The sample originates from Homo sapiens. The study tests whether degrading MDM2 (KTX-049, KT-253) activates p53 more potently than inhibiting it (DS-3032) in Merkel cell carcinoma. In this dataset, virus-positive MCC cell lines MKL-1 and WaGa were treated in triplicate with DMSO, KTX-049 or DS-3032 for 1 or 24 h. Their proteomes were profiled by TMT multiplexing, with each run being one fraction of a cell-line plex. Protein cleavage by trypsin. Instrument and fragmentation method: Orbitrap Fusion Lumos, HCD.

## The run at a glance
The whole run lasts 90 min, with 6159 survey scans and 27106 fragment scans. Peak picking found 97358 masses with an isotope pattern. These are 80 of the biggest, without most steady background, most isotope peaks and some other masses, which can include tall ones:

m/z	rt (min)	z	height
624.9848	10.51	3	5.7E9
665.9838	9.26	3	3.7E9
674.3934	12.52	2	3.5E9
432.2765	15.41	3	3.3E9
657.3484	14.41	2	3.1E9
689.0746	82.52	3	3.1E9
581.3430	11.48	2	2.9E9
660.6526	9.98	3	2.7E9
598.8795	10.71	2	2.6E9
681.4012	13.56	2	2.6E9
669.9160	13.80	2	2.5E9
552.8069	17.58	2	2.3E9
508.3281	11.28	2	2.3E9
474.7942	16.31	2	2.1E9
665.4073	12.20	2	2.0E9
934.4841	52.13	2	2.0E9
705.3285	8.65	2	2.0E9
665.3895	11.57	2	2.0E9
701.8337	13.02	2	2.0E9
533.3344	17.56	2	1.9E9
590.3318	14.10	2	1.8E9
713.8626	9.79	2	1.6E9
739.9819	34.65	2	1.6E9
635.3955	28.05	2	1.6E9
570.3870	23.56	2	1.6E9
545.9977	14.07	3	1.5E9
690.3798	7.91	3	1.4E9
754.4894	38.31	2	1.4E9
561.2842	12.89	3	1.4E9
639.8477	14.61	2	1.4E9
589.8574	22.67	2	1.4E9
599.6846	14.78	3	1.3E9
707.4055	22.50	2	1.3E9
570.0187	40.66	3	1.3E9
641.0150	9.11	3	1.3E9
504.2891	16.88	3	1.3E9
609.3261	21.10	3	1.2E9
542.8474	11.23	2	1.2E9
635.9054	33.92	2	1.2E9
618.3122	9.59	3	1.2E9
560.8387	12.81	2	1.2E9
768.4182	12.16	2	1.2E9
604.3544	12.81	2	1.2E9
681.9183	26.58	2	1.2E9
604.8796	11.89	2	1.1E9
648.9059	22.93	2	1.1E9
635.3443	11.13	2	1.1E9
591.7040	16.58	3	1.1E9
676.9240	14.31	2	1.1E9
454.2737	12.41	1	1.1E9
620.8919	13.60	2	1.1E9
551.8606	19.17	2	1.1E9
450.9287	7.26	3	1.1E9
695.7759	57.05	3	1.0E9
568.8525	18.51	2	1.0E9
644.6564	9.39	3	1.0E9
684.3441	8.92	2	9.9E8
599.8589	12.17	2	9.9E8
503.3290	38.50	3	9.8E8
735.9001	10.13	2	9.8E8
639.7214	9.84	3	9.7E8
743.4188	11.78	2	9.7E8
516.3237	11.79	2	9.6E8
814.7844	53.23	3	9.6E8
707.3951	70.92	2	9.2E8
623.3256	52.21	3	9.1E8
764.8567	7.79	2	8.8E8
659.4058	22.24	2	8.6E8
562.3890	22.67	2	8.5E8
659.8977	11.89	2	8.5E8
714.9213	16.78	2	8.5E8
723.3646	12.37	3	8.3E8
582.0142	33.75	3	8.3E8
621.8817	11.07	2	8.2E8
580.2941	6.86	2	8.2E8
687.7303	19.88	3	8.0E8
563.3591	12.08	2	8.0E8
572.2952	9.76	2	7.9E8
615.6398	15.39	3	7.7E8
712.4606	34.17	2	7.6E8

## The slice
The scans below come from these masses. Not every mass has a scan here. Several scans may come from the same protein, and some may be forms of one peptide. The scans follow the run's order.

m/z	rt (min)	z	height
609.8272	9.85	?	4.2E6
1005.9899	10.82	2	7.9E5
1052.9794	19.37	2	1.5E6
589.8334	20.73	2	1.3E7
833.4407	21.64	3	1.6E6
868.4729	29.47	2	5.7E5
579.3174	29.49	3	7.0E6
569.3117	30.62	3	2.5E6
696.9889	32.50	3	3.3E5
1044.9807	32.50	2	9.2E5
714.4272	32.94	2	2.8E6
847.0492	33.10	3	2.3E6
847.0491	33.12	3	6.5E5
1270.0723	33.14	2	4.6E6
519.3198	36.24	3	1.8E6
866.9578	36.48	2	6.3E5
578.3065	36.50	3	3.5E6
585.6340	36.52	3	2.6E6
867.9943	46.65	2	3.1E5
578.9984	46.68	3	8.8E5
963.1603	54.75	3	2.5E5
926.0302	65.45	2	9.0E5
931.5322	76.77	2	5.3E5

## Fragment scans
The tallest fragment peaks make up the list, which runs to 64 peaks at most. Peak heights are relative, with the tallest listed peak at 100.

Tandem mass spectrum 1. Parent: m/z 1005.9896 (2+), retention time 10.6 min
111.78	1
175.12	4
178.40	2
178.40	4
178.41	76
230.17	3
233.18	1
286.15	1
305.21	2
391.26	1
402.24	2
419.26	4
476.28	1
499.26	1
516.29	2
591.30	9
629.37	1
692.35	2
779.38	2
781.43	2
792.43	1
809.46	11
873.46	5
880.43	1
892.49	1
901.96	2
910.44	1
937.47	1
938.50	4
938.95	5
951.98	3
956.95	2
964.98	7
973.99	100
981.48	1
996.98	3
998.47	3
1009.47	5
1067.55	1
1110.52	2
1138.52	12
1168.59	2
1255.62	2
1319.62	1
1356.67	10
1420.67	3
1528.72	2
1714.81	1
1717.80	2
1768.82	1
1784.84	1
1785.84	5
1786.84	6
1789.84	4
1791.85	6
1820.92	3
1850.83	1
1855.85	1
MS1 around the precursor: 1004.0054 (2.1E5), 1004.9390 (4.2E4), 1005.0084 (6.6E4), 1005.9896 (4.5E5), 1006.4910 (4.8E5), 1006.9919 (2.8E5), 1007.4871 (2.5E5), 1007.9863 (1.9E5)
Peptide call: (+304.21)-NGDTSTEEPM(+15.99)LNVQR [secure, 99%]
From: Small ribosomal subunit protein mS34 (MRPS34, P82930)
What each peak is: y1+ 175.12, y3+ 402.24, y4+ 516.29, y5+ 629.37, y7+ 873.46, y11+ 1319.62, y12+ 1420.67, b1+ 419.26, b2+ 476.28, b3+ 591.30, b4+ 692.35, b5+ 779.38, b6+ 880.43, b7+ 1009.47, b8+ 1138.52, y2-NH3+ 286.15, y4-NH3+ 499.26, y7-CH4SO+ 809.46, y8-CH4SO+ 938.50, y9-CH4SO+ 1067.55, y10-CH4SO+ 1168.59, y11-CH4SO+ 1255.62, y12-CH4SO+ 1356.67, y14-CH4SO+ 1528.72, a1+ 391.26, a7+ 981.48, a8+ 1110.52, prec-CH4SO++ 973.99, prec-H2O++ 996.98, tag ion 305.21

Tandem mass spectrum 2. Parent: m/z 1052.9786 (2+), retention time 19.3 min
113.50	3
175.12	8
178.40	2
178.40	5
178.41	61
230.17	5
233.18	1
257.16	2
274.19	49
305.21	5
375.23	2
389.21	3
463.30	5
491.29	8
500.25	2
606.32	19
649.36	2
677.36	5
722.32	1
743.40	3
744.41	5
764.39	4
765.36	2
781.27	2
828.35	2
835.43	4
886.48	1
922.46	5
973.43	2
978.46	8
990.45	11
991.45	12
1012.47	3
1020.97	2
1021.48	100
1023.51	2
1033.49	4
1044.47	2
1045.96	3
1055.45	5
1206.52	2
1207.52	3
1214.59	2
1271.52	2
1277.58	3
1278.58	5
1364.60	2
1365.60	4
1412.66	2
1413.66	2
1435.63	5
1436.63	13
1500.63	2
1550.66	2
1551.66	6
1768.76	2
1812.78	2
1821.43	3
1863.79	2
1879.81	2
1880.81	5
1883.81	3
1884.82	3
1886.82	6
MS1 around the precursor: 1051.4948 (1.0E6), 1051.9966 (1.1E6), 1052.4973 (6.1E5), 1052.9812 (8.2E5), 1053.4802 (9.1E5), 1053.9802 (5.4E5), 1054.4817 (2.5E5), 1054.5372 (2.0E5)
Peptide call: (+304.21)-WDASASEPEYM(+15.99)EDVR [secure, 99%]
From: Mitofusin-1 (MFN1, Q8IWA4)
What each peak is: y1+ 175.12, y2+ 274.19, y3+ 389.21, y6+ 828.35, b1+ 491.29, b2+ 606.32, b3+ 677.36, b4+ 764.39, b5+ 835.43, b6+ 922.46, y2-NH3+ 257.16, y4-H2O+ 500.25, y8-CH4SO+ 990.45, y10-CH4SO+ 1206.52, y12-CH4SO+ 1364.60, y13-CH4SO+ 1435.63, y14-CH4SO+ 1550.66, b7-H2O+ 1033.49, a1+ 463.30, a3+ 649.36, prec-CH4SO++ 1020.97, prec-NH3++ 1044.47, PEYM(+15.99)ED internal 781.27, tag ion 305.21, y8-CH4SO+ isotope 991.45

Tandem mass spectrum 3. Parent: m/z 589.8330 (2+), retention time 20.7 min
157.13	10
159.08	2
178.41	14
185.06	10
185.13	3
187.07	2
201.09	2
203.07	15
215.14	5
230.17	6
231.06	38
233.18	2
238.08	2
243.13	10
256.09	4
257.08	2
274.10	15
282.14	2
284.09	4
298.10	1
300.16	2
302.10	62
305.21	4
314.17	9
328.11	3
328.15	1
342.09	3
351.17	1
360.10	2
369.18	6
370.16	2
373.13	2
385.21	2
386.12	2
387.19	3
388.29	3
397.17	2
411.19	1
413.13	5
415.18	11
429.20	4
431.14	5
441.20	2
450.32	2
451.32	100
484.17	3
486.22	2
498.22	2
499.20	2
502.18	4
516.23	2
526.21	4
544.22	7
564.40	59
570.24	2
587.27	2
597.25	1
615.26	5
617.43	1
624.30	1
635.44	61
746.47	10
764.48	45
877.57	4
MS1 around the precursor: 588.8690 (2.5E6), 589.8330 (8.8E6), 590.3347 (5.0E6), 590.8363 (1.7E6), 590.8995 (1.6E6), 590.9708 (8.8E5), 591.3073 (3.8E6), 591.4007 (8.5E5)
Peptide call: DDALEAIK(+304.21) [secure, 99%]
From: Synergin gamma (SYNRG, Q9UMZ2)
What each peak is: y1+ 451.32, y2+ 564.40, y3+ 635.44, y4+ 764.48, y5+ 877.57, b2+ 231.06, b3+ 302.10, b4+ 415.18, b5+ 544.22, b6+ 615.26, y3-H2O+ 617.43, y4-H2O+ 746.47, b3-H2O+ 284.09, b4-H2O+ 397.17, b5-H2O+ 526.21, b6-H2O+ 597.25, a2+ 203.07, a3+ 274.10, a4+ 387.19, a5+ 516.23, a6+ 587.27, AL-CO internal 157.13, DA-CO internal 159.08, AL internal 185.13, DA internal 187.07, EA internal 201.09, LE-CO internal 215.14, LE internal 243.13, DAL internal 300.16, ALE internal 314.17, ALEA internal 385.21, DALE internal 429.20, tag ion 305.21

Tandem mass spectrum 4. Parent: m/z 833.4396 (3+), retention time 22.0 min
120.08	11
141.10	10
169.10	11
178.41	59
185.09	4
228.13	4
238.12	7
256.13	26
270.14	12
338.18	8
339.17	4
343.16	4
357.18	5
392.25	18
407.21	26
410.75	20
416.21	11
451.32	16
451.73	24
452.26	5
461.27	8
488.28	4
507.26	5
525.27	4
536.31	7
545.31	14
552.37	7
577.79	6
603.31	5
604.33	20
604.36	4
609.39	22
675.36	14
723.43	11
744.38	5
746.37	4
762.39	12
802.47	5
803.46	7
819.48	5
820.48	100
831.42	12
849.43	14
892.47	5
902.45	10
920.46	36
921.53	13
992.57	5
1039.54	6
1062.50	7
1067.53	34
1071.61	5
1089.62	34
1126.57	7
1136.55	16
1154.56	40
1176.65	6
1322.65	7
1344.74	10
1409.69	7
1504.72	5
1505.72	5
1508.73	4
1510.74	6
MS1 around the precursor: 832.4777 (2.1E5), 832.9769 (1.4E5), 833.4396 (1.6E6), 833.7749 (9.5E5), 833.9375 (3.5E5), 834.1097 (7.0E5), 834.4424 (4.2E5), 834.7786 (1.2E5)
Peptide call: (+304.21)-SPDASSAFSPASPATPNGTK(+304.21) [secure, 99%]
From: mRNA export factor GLE1 (GLE1, Q53GS7)
What each peak is: y1+ 451.32, y2+ 552.37, y3+ 609.39, y4+ 723.43, y5+ 820.48, y5++ 410.75, y6+ 921.53, y6++ 461.27, y7+ 992.57, y8+ 1089.62, y8++ 545.31, y9+ 1176.65, y11+ 1344.74, b1+ 392.25, b3+ 604.33, b4+ 675.36, b5+ 762.39, b6+ 849.43, b7+ 920.46, b8+ 1067.53, b9+ 1154.56, b11+ 1322.65, b12+ 1409.69, y5-H2O+ 802.47, y5-NH3+ 803.46, y6-H2O++ 452.26, y8-H2O+ 1071.61, y8-H2O++ 536.31, b5-H2O+ 744.38, b6-H2O+ 831.42, b7-H2O+ 902.45, b9-H2O+ 1136.55, a7+ 892.47, a8+ 1039.54, a9+ 1126.57, PA-CO internal 141.10, PA internal 169.10, SP internal 185.09, SPA-H2O internal 238.12, SPA internal 256.13, PAT internal 270.14, SPAS internal 343.16, SPAT internal 357.18, PASPAT internal 525.27, F immonium 120.08

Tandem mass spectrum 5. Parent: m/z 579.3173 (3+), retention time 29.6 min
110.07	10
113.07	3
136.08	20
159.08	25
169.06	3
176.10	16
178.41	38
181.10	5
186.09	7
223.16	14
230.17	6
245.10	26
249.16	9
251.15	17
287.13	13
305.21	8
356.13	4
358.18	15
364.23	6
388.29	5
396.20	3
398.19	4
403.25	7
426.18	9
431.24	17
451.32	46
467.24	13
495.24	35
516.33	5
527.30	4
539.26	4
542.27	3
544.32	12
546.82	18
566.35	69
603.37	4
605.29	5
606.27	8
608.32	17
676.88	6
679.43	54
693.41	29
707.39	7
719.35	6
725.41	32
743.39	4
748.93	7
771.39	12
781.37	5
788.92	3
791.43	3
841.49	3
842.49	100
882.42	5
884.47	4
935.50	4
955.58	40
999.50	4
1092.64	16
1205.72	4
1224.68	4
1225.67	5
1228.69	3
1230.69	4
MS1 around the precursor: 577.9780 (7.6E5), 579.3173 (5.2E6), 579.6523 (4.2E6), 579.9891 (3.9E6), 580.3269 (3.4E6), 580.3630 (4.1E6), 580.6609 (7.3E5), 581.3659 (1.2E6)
Peptide call: TGQPM(+15.99)IHIYLDK(+304.21) [secure, 99%]
From: RNA-binding protein EWS (EWSR1, Q01844)
What each peak is: y1+ 451.32, y2+ 566.35, y3+ 679.43, y4+ 842.49, y5+ 955.58, y6+ 1092.64, y6++ 546.82, y7+ 1205.72, y7++ 603.37, y8++ 676.88, y9++ 725.41, b2+ 159.08, b3+ 287.13, b7+ 781.37, y9-CH4SO++ 693.41, GQ internal 186.09, IH-CO internal 223.16, PM(+15.99) internal 245.10, IH internal 251.15, PM(+15.99)I internal 358.18, IHI internal 364.23, M(+15.99)IH internal 398.19, PM(+15.99)IH internal 495.24, IHIY internal 527.30, PM(+15.99)IHI internal 608.32, PM(+15.99)IHIY internal 771.39, H immonium 110.07, Y immonium 136.08, tag ion 305.21

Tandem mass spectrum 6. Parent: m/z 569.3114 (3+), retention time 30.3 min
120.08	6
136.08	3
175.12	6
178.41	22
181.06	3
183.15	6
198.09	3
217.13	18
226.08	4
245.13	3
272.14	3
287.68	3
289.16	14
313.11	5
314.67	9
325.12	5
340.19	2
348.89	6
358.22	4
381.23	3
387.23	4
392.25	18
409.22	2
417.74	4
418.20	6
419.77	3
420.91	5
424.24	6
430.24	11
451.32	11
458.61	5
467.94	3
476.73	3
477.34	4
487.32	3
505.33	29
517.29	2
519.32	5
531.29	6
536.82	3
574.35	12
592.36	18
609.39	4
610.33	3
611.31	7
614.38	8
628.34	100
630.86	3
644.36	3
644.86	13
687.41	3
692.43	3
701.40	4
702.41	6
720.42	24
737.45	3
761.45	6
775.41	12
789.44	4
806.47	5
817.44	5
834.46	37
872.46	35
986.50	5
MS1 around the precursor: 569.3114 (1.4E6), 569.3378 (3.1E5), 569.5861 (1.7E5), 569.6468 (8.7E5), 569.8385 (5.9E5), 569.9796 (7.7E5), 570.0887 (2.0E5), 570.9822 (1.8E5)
Peptide call: (+304.21)-SISQNPFPIENR [secure, 99%]
From: Nuclear protein localization protein 4 homolog (NPLOC4, Q8TAT6)
What each peak is: y1+ 175.12, y2+ 289.16, y3+ 418.20, y4+ 531.29, y5+ 628.34, y5++ 314.67, y6+ 775.41, y7+ 872.46, y8+ 986.50, b1+ 392.25, b2+ 505.33, b3+ 592.36, b4+ 720.42, b5+ 834.46, y2-NH3+ 272.14, y5-H2O+ 610.33, y5-NH3+ 611.31, b2-H2O+ 487.32, b3-H2O+ 574.35, b4-H2O+ 702.41, b5-NH3+ 817.44, a2+ 477.34, a4+ 692.43, a5+ 806.47, PF-CO internal 217.13, PF internal 245.13, PIE internal 340.19, F immonium 120.08

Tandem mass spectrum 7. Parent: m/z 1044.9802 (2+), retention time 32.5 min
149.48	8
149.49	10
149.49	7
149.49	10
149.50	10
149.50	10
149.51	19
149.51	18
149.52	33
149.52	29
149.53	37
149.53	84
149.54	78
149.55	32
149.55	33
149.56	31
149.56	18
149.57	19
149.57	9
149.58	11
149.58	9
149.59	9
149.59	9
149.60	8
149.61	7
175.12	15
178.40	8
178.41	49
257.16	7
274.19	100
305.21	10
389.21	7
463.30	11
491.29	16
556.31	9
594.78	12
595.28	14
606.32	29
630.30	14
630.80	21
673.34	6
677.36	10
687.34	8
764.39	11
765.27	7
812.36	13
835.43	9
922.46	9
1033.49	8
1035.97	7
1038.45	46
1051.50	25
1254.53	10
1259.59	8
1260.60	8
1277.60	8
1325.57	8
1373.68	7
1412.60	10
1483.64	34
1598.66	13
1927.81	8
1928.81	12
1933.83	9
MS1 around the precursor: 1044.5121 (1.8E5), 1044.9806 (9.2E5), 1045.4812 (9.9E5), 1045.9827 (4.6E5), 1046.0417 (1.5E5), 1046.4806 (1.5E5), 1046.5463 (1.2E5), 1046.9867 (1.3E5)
Compared with scan 2, this peptide measures about 16.00 Da lighter. The peaks in common include scan 2's b2+, b3+, b4+, b5+, b6+, y1+, y2+ and y3+. Shifted by that mass: scan 2's y6+ to 812.36.
Peptide call: (+304.21)-WDASASEPEYMEDVR [secure, 99%]
From: Mitofusin-1 (MFN1, Q8IWA4)
What each peak is: y1+ 175.12, y2+ 274.19, y3+ 389.21, y6+ 812.36, y8+ 1038.45, y10+ 1254.53, y11+ 1325.57, y12+ 1412.60, y13+ 1483.64, y14+ 1598.66, b1+ 491.29, b2+ 606.32, b3+ 677.36, b4+ 764.39, b5+ 835.43, b6+ 922.46, b7+ 1051.50, b9+ 1277.60, y2-NH3+ 257.16, b7-H2O+ 1033.49, b9-H2O+ 1259.59, a1+ 463.30, prec-H2O++ 1035.97, PEYMED internal 765.27, tag ion 305.21, b9-H2O+ isotope 1260.60

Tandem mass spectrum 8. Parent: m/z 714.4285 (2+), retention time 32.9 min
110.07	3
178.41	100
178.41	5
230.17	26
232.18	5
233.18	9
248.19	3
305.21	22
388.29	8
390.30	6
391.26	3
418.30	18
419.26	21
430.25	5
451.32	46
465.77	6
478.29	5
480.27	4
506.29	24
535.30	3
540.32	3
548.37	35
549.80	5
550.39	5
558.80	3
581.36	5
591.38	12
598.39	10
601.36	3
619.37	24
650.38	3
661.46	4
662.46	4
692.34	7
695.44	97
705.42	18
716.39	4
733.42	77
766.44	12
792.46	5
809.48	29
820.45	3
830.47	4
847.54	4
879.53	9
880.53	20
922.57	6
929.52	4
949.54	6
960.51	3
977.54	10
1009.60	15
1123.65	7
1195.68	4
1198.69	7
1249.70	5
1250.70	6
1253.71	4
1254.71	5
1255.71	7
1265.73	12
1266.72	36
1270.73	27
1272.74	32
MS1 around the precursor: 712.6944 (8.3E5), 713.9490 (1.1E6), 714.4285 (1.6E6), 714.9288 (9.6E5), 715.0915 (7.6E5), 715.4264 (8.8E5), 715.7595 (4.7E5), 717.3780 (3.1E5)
Peptide call: (+304.21)-NSLNPFK(+304.21) [secure, 99%]
From: Uncharacterized protein C14orf93 (C14orf93, Q9H972)
What each peak is: y1+ 451.32, y2+ 598.39, y3+ 695.44, y4+ 809.48, y5+ 922.57, y6+ 1009.60, b1+ 419.26, b2+ 506.29, b3+ 619.37, b4+ 733.42, b5+ 830.47, b6+ 977.54, y2-NH3+ 581.36, y4-NH3+ 792.46, b3-H2O+ 601.36, b4-NH3+ 716.39, b6-NH3+ 960.51, a1+ 391.26, a2+ 478.29, a3+ 591.38, a6+ 949.54, prec-H2O++ 705.42, tag ion 305.21

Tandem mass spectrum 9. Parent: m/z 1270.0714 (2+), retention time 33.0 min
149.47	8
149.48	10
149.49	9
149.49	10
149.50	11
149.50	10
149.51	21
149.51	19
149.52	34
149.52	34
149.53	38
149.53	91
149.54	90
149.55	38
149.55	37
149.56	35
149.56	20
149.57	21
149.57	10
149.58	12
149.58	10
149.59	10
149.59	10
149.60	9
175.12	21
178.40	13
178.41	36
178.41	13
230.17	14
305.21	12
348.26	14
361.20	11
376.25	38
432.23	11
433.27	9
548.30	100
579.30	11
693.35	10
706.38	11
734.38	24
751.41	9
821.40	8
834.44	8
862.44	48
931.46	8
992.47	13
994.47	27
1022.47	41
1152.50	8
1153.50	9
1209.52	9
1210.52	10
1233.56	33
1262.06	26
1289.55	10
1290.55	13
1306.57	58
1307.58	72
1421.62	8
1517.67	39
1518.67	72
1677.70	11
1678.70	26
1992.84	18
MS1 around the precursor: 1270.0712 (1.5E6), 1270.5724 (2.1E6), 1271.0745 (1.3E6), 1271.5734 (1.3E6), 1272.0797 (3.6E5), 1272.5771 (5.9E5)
Peptide call: (+304.21)-AGDWQC(+57.02)PNPGC(+57.02)GNQNFAWR [secure, 99%]
From: RNA-binding protein EWS (EWSR1, Q01844)
What each peak is: y1+ 175.12, y2+ 361.20, y3+ 432.23, y4+ 579.30, y5+ 693.35, y6+ 821.40, y8+ 992.47, y9+ 1152.50, y10+ 1209.52, y11+ 1306.57, y13+ 1517.67, y14+ 1677.70, b1+ 376.25, b2+ 433.27, b3+ 548.30, b4+ 734.38, b5+ 862.44, b6+ 1022.47, b8+ 1233.56, y11-NH3+ 1289.55, a1+ 348.26, a4+ 706.38, a5+ 834.44, a6+ 994.47, tag ion 305.21, y9+ isotope 1153.50, y10+ isotope 1210.52, y11-NH3+ isotope 1290.55, y11+ isotope 1307.58

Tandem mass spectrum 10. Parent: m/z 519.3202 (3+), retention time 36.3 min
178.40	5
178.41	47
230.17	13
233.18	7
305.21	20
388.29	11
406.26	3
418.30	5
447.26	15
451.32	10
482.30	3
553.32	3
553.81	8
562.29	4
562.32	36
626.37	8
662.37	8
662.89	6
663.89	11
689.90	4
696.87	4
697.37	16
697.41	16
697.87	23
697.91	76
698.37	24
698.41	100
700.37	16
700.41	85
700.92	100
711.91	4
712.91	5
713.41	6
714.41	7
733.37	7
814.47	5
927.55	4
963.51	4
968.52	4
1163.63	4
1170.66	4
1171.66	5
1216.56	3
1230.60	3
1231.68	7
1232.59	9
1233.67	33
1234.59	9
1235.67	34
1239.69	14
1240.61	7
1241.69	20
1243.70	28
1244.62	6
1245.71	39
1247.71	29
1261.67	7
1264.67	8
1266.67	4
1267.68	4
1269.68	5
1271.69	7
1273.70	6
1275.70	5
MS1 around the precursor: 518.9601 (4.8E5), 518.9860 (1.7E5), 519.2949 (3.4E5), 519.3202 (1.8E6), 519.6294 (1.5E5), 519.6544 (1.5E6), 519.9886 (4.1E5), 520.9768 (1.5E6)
Peptide call: (+304.21)-IFQGQINK(+304.21) [favoured, 80%]
From: Adenylate cyclase type 10 (ADCY10, Q96PN6), if the peptide is right
What each peak is: y1+ 451.32, b1+ 418.30, tag ion 305.21

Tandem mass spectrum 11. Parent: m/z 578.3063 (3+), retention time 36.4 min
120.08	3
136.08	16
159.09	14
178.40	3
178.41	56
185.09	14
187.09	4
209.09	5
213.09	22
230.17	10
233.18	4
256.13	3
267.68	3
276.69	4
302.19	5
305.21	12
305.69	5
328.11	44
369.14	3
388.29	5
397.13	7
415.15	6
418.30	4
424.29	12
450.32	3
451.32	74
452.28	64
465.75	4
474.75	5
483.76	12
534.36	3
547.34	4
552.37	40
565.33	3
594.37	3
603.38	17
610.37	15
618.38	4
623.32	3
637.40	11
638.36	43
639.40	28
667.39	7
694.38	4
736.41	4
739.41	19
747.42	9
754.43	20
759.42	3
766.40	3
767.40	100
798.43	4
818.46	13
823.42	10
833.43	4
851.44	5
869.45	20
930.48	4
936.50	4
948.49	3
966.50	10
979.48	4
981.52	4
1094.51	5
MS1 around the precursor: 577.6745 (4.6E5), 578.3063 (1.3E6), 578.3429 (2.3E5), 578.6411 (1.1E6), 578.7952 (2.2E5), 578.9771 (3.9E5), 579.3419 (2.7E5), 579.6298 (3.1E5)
Peptide call: (+304.21)-FWEPDDSTK(+304.21) [secure, 99%]
From: Pumilio homolog 2 (PUM2, Q8TB72)
What each peak is: y1+ 451.32, y2+ 552.37, y2++ 276.69, y3+ 639.40, y4+ 754.43, y5+ 869.45, y6+ 966.50, y6++ 483.76, b1+ 452.28, b2+ 638.36, b3+ 767.40, b5+ 979.48, b6+ 1094.51, y2-H2O+ 534.36, y2-H2O++ 267.68, y4-H2O+ 736.41, y5-H2O+ 851.44, y6-H2O+ 948.49, y6-H2O++ 474.75, a1+ 424.29, a2+ 610.37, a3+ 739.41, PD-CO internal 185.09, PD internal 213.09, PDD internal 328.11, PDDS internal 415.15, F immonium 120.08, W immonium 159.09, tag ion 305.21
Likely also present: (+304.21)-LM(+15.99)EEIMSEK(+304.21)/3 at m/z 578.65, with b2+ 565.33, y3+ 667.39, b3+ 694.38, y4+ 798.43, b4+ 823.42, b5+ 936.50

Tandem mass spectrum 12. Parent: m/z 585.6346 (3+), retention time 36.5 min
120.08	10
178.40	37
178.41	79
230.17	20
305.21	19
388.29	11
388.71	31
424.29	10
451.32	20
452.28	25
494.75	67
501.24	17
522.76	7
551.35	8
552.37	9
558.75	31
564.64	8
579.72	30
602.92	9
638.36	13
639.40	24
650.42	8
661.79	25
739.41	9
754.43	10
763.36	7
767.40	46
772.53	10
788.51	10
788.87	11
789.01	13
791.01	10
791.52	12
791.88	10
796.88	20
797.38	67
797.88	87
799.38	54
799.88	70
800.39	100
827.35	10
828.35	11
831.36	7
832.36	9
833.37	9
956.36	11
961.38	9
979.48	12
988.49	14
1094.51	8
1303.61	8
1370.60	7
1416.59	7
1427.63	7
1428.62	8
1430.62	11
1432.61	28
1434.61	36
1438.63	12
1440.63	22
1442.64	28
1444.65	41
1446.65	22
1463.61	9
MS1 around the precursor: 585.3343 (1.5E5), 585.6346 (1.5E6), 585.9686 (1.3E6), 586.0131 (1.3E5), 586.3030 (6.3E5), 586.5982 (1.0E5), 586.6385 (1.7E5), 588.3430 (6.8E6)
Compared with scan 11, the neutral mass is about 21.98 Da heavier. The peaks in common include scan 11's b1+, b2+, b3+, b5+, y1+, y2+ and y3+. Shifted by that mass, divided by the ion's charge: scan 11's y6+ to 988.49, y6++ to 494.75.
Peptide call: (+304.21)-FWEPDDSTK(+304.21) with a sodium ion in place of a proton (+21.982 Da) (unlocalised) [probable, 90%]
From: Pumilio homolog 2 (PUM2, Q8TB72)
What each peak is: y1+ 451.32, y2+ 552.37, y3+ 639.40, y4++ 388.71, y6+ 988.49, y6++ 494.75, y8+ 1303.61, b1+ 452.28, b2+ 638.36, b3+ 767.40, b5+ 979.48, a1+ 424.29, a3+ 739.41, F immonium 120.08, tag ion 305.21

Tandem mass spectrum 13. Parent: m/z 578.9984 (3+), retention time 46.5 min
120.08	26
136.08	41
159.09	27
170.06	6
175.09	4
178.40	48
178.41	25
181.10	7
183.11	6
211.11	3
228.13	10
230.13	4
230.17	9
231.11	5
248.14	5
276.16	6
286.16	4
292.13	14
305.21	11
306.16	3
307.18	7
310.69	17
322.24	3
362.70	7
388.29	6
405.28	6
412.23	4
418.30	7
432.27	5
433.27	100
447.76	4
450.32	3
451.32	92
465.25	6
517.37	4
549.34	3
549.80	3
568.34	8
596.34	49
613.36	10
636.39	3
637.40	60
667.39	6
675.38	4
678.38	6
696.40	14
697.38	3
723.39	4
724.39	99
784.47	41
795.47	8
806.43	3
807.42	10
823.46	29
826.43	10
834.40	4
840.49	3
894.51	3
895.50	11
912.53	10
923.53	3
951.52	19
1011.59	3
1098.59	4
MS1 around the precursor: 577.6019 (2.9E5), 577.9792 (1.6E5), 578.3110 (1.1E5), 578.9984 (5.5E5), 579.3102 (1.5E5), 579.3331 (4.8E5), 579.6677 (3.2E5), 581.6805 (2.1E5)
Peptide call: (+304.21)-QYQVQFWK(+304.21) [secure, 99%]
From: mRNA export factor GLE1 (GLE1, Q53GS7)
What each peak is: y1+ 451.32, y2+ 637.40, y3+ 784.47, y4+ 912.53, y5+ 1011.59, b1+ 433.27, b2+ 596.34, b3+ 724.39, b4+ 823.46, b5+ 951.52, b6+ 1098.59, y2-NH3++ 310.69, y4-H2O+ 894.51, y4-NH3+ 895.50, b4-NH3+ 806.43, a1+ 405.28, a2+ 568.34, a3+ 696.40, a4+ 795.47, a5+ 923.53, QV internal 228.13, YQ internal 292.13, F immonium 120.08, Y immonium 136.08, W immonium 159.09, tag ion 305.21

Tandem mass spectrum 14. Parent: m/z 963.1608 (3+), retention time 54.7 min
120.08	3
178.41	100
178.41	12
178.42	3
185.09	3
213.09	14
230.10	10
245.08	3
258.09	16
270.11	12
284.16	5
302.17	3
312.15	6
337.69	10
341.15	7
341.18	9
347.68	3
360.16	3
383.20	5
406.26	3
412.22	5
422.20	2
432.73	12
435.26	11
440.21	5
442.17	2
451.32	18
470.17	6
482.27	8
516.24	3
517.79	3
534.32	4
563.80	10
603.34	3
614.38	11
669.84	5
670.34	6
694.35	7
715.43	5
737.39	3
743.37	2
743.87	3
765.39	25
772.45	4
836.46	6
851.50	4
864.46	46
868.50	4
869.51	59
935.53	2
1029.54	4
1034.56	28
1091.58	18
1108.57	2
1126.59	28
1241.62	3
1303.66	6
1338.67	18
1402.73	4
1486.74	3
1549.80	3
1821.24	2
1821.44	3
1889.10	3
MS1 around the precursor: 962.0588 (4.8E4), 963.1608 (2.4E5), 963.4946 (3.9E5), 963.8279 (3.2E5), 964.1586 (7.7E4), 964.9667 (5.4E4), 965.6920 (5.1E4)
Peptide call: (+304.21)-TQC(+57.02)AVVAGPDVFPDPC(+57.02)PGTYK(+304.21) [secure, 99%]
From: Adhesion G protein-coupled receptor L3 (ADGRL3, Q9HAR2)
What each peak is: y1+ 451.32, y2+ 614.38, y3+ 715.43, y4+ 772.45, y5+ 869.51, y5++ 435.26, y6+ 1029.54, y7+ 1126.59, y7++ 563.80, y8+ 1241.62, y9+ 1338.67, y9++ 669.84, y10++ 743.37, b1+ 406.26, b2+ 534.32, b3+ 694.35, b4+ 765.39, b5+ 864.46, b7+ 1034.56, b8+ 1091.58, b10+ 1303.66, b11+ 1402.73, b12+ 1549.80, y5-H2O+ 851.50, y7-H2O+ 1108.57, a4+ 737.39, a5+ 836.46, PD-CO internal 185.09, PD internal 213.09, PC(+57.02)-CO internal 230.10, PC(+57.02) internal 258.09, GPD internal 270.11, PDV internal 312.15, AGPD internal 341.15, FPD internal 360.16, PDPC(+57.02) internal 470.17, F immonium 120.08, y9++ isotope 670.34, y10++ isotope 743.87

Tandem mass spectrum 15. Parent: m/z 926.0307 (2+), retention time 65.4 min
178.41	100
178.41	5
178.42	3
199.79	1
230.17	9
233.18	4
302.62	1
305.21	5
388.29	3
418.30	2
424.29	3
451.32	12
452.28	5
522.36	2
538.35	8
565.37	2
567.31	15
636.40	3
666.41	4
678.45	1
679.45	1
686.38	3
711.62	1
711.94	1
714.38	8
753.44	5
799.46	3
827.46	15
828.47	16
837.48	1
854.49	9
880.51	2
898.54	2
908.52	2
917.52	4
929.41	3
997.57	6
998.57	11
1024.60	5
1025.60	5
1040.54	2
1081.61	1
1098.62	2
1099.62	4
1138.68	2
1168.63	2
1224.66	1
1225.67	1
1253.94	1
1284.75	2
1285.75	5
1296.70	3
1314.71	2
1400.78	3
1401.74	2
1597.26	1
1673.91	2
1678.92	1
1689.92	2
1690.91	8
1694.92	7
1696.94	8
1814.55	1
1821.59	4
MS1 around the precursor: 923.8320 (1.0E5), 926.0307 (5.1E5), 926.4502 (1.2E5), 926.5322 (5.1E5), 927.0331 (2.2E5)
Peptide call: (+304.21)-FDFLVATSQSK(+304.21) [secure, 99%]
From: Synergin gamma (SYNRG, Q9UMZ2)
What each peak is: y1+ 451.32, y2+ 538.35, y3+ 666.41, y4+ 753.44, y5+ 854.49, y7+ 1024.60, y9+ 1284.75, b1+ 452.28, b2+ 567.31, b3+ 714.38, b4+ 827.46, b6+ 997.57, b7+ 1098.62, b5-H2O+ 908.52, a1+ 424.29, a3+ 686.38, a4+ 799.46, prec-NH3++ 917.52, tag ion 305.21, y7+ isotope 1025.60

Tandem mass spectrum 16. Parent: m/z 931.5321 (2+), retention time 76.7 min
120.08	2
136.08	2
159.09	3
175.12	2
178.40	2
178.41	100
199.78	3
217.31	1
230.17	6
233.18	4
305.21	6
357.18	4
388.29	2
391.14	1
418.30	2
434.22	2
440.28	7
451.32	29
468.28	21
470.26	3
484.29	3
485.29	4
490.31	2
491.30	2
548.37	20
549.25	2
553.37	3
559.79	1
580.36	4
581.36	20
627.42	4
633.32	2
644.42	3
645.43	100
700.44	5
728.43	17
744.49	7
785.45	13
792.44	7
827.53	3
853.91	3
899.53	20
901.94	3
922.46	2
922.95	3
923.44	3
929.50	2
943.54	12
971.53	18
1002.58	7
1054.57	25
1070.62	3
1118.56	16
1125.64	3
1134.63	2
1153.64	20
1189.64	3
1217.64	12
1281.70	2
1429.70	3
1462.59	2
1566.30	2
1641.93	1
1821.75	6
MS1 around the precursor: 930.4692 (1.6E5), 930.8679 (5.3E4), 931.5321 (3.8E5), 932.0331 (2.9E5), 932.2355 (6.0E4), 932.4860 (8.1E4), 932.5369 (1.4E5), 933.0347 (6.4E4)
Peptide call: (+304.21)-YLFGWM(+15.99)VPPK(+304.21) [secure, 99%]
From: Delta(24)-sterol reductase (DHCR24, Q15392)
What each peak is: y1+ 451.32, y2+ 548.37, y3+ 645.43, y4+ 744.49, y7+ 1134.63, y8+ 1281.70, b1+ 468.28, b2+ 581.36, b3+ 728.43, b4+ 785.45, b5+ 971.53, b6+ 1118.56, b7+ 1217.64, y3-H2O+ 627.42, y5-CH4SO+ 827.53, b6-CH4SO+ 1054.57, b7-CH4SO+ 1153.64, a1+ 440.28, a2+ 553.37, a3+ 700.44, a5+ 943.54, a7+ 1189.64, prec-CH4SO++ 899.53, GWM(+15.99) internal 391.14, F immonium 120.08, Y immonium 136.08, W immonium 159.09, tag ion 305.21

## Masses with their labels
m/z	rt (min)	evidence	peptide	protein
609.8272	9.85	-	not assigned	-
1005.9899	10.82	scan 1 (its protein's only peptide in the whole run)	(+304.21)-NGDTSTEEPM(+15.99)LNVQR	MRPS34 (rests on one peptide)
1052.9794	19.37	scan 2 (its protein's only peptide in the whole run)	(+304.21)-WDASASEPEYM(+15.99)EDVR	MFN1 (rests on one peptide)
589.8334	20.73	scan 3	DDALEAIK(+304.21)	SYNRG
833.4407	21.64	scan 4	(+304.21)-SPDASSAFSPASPATPNGTK(+304.21)	GLE1
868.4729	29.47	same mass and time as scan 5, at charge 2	TGQPM(+15.99)IHIYLDK(+304.21)	EWSR1
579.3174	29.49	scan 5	TGQPM(+15.99)IHIYLDK(+304.21)	EWSR1
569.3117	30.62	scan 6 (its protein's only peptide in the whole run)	(+304.21)-SISQNPFPIENR	NPLOC4 (rests on one peptide)
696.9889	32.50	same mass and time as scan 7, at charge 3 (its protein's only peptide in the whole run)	(+304.21)-WDASASEPEYMEDVR	MFN1 (rests on one peptide)
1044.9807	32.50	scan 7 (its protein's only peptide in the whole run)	(+304.21)-WDASASEPEYMEDVR	MFN1 (rests on one peptide)
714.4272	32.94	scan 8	(+304.21)-NSLNPFK(+304.21)	C14orf93
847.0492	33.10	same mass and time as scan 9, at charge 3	(+304.21)-AGDWQC(+57.02)PNPGC(+57.02)GNQNFAWR	EWSR1
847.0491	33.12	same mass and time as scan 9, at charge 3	(+304.21)-AGDWQC(+57.02)PNPGC(+57.02)GNQNFAWR	EWSR1
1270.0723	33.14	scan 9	(+304.21)-AGDWQC(+57.02)PNPGC(+57.02)GNQNFAWR	EWSR1
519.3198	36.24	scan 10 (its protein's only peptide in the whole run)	(+304.21)-IFQGQINK(+304.21) (uncertain)	ADCY10, if the peptide is right (rests on one peptide)
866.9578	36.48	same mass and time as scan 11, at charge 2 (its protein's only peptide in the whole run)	(+304.21)-FWEPDDSTK(+304.21)	PUM2 (rests on one peptide)
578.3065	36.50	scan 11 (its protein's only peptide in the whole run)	(+304.21)-FWEPDDSTK(+304.21)	PUM2 (rests on one peptide)
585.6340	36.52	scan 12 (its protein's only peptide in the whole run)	(+304.21)-FWEPDDSTK(+304.21), carrying a sodium ion in place of a proton (+21.982 Da) at an undetermined site	PUM2 (rests on one peptide)
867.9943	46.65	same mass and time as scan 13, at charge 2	(+304.21)-QYQVQFWK(+304.21)	GLE1
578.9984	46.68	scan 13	(+304.21)-QYQVQFWK(+304.21)	GLE1
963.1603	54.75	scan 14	(+304.21)-TQC(+57.02)AVVAGPDVFPDPC(+57.02)PGTYK(+304.21)	ADGRL3
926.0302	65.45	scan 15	(+304.21)-FDFLVATSQSK(+304.21)	SYNRG
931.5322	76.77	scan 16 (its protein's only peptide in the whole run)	(+304.21)-YLFGWM(+15.99)VPPK(+304.21)	DHCR24 (rests on one peptide)

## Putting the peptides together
- Scans 3 and 15: 2 peptides of Synergin gamma (SYNRG, Q9UMZ2). These scans cover residues 166-173 and 1037-1047 of its 1314 residues.
- Scans 4 and 13: 2 peptides of mRNA export factor GLE1 (GLE1, Q53GS7). These scans cover residues 88-107 and 636-643 of its 698 residues.
- Scans 5 and 9: 2 peptides of RNA-binding protein EWS (EWSR1, Q01844). These scans cover residues 393-404 and 519-537 of its 656 residues.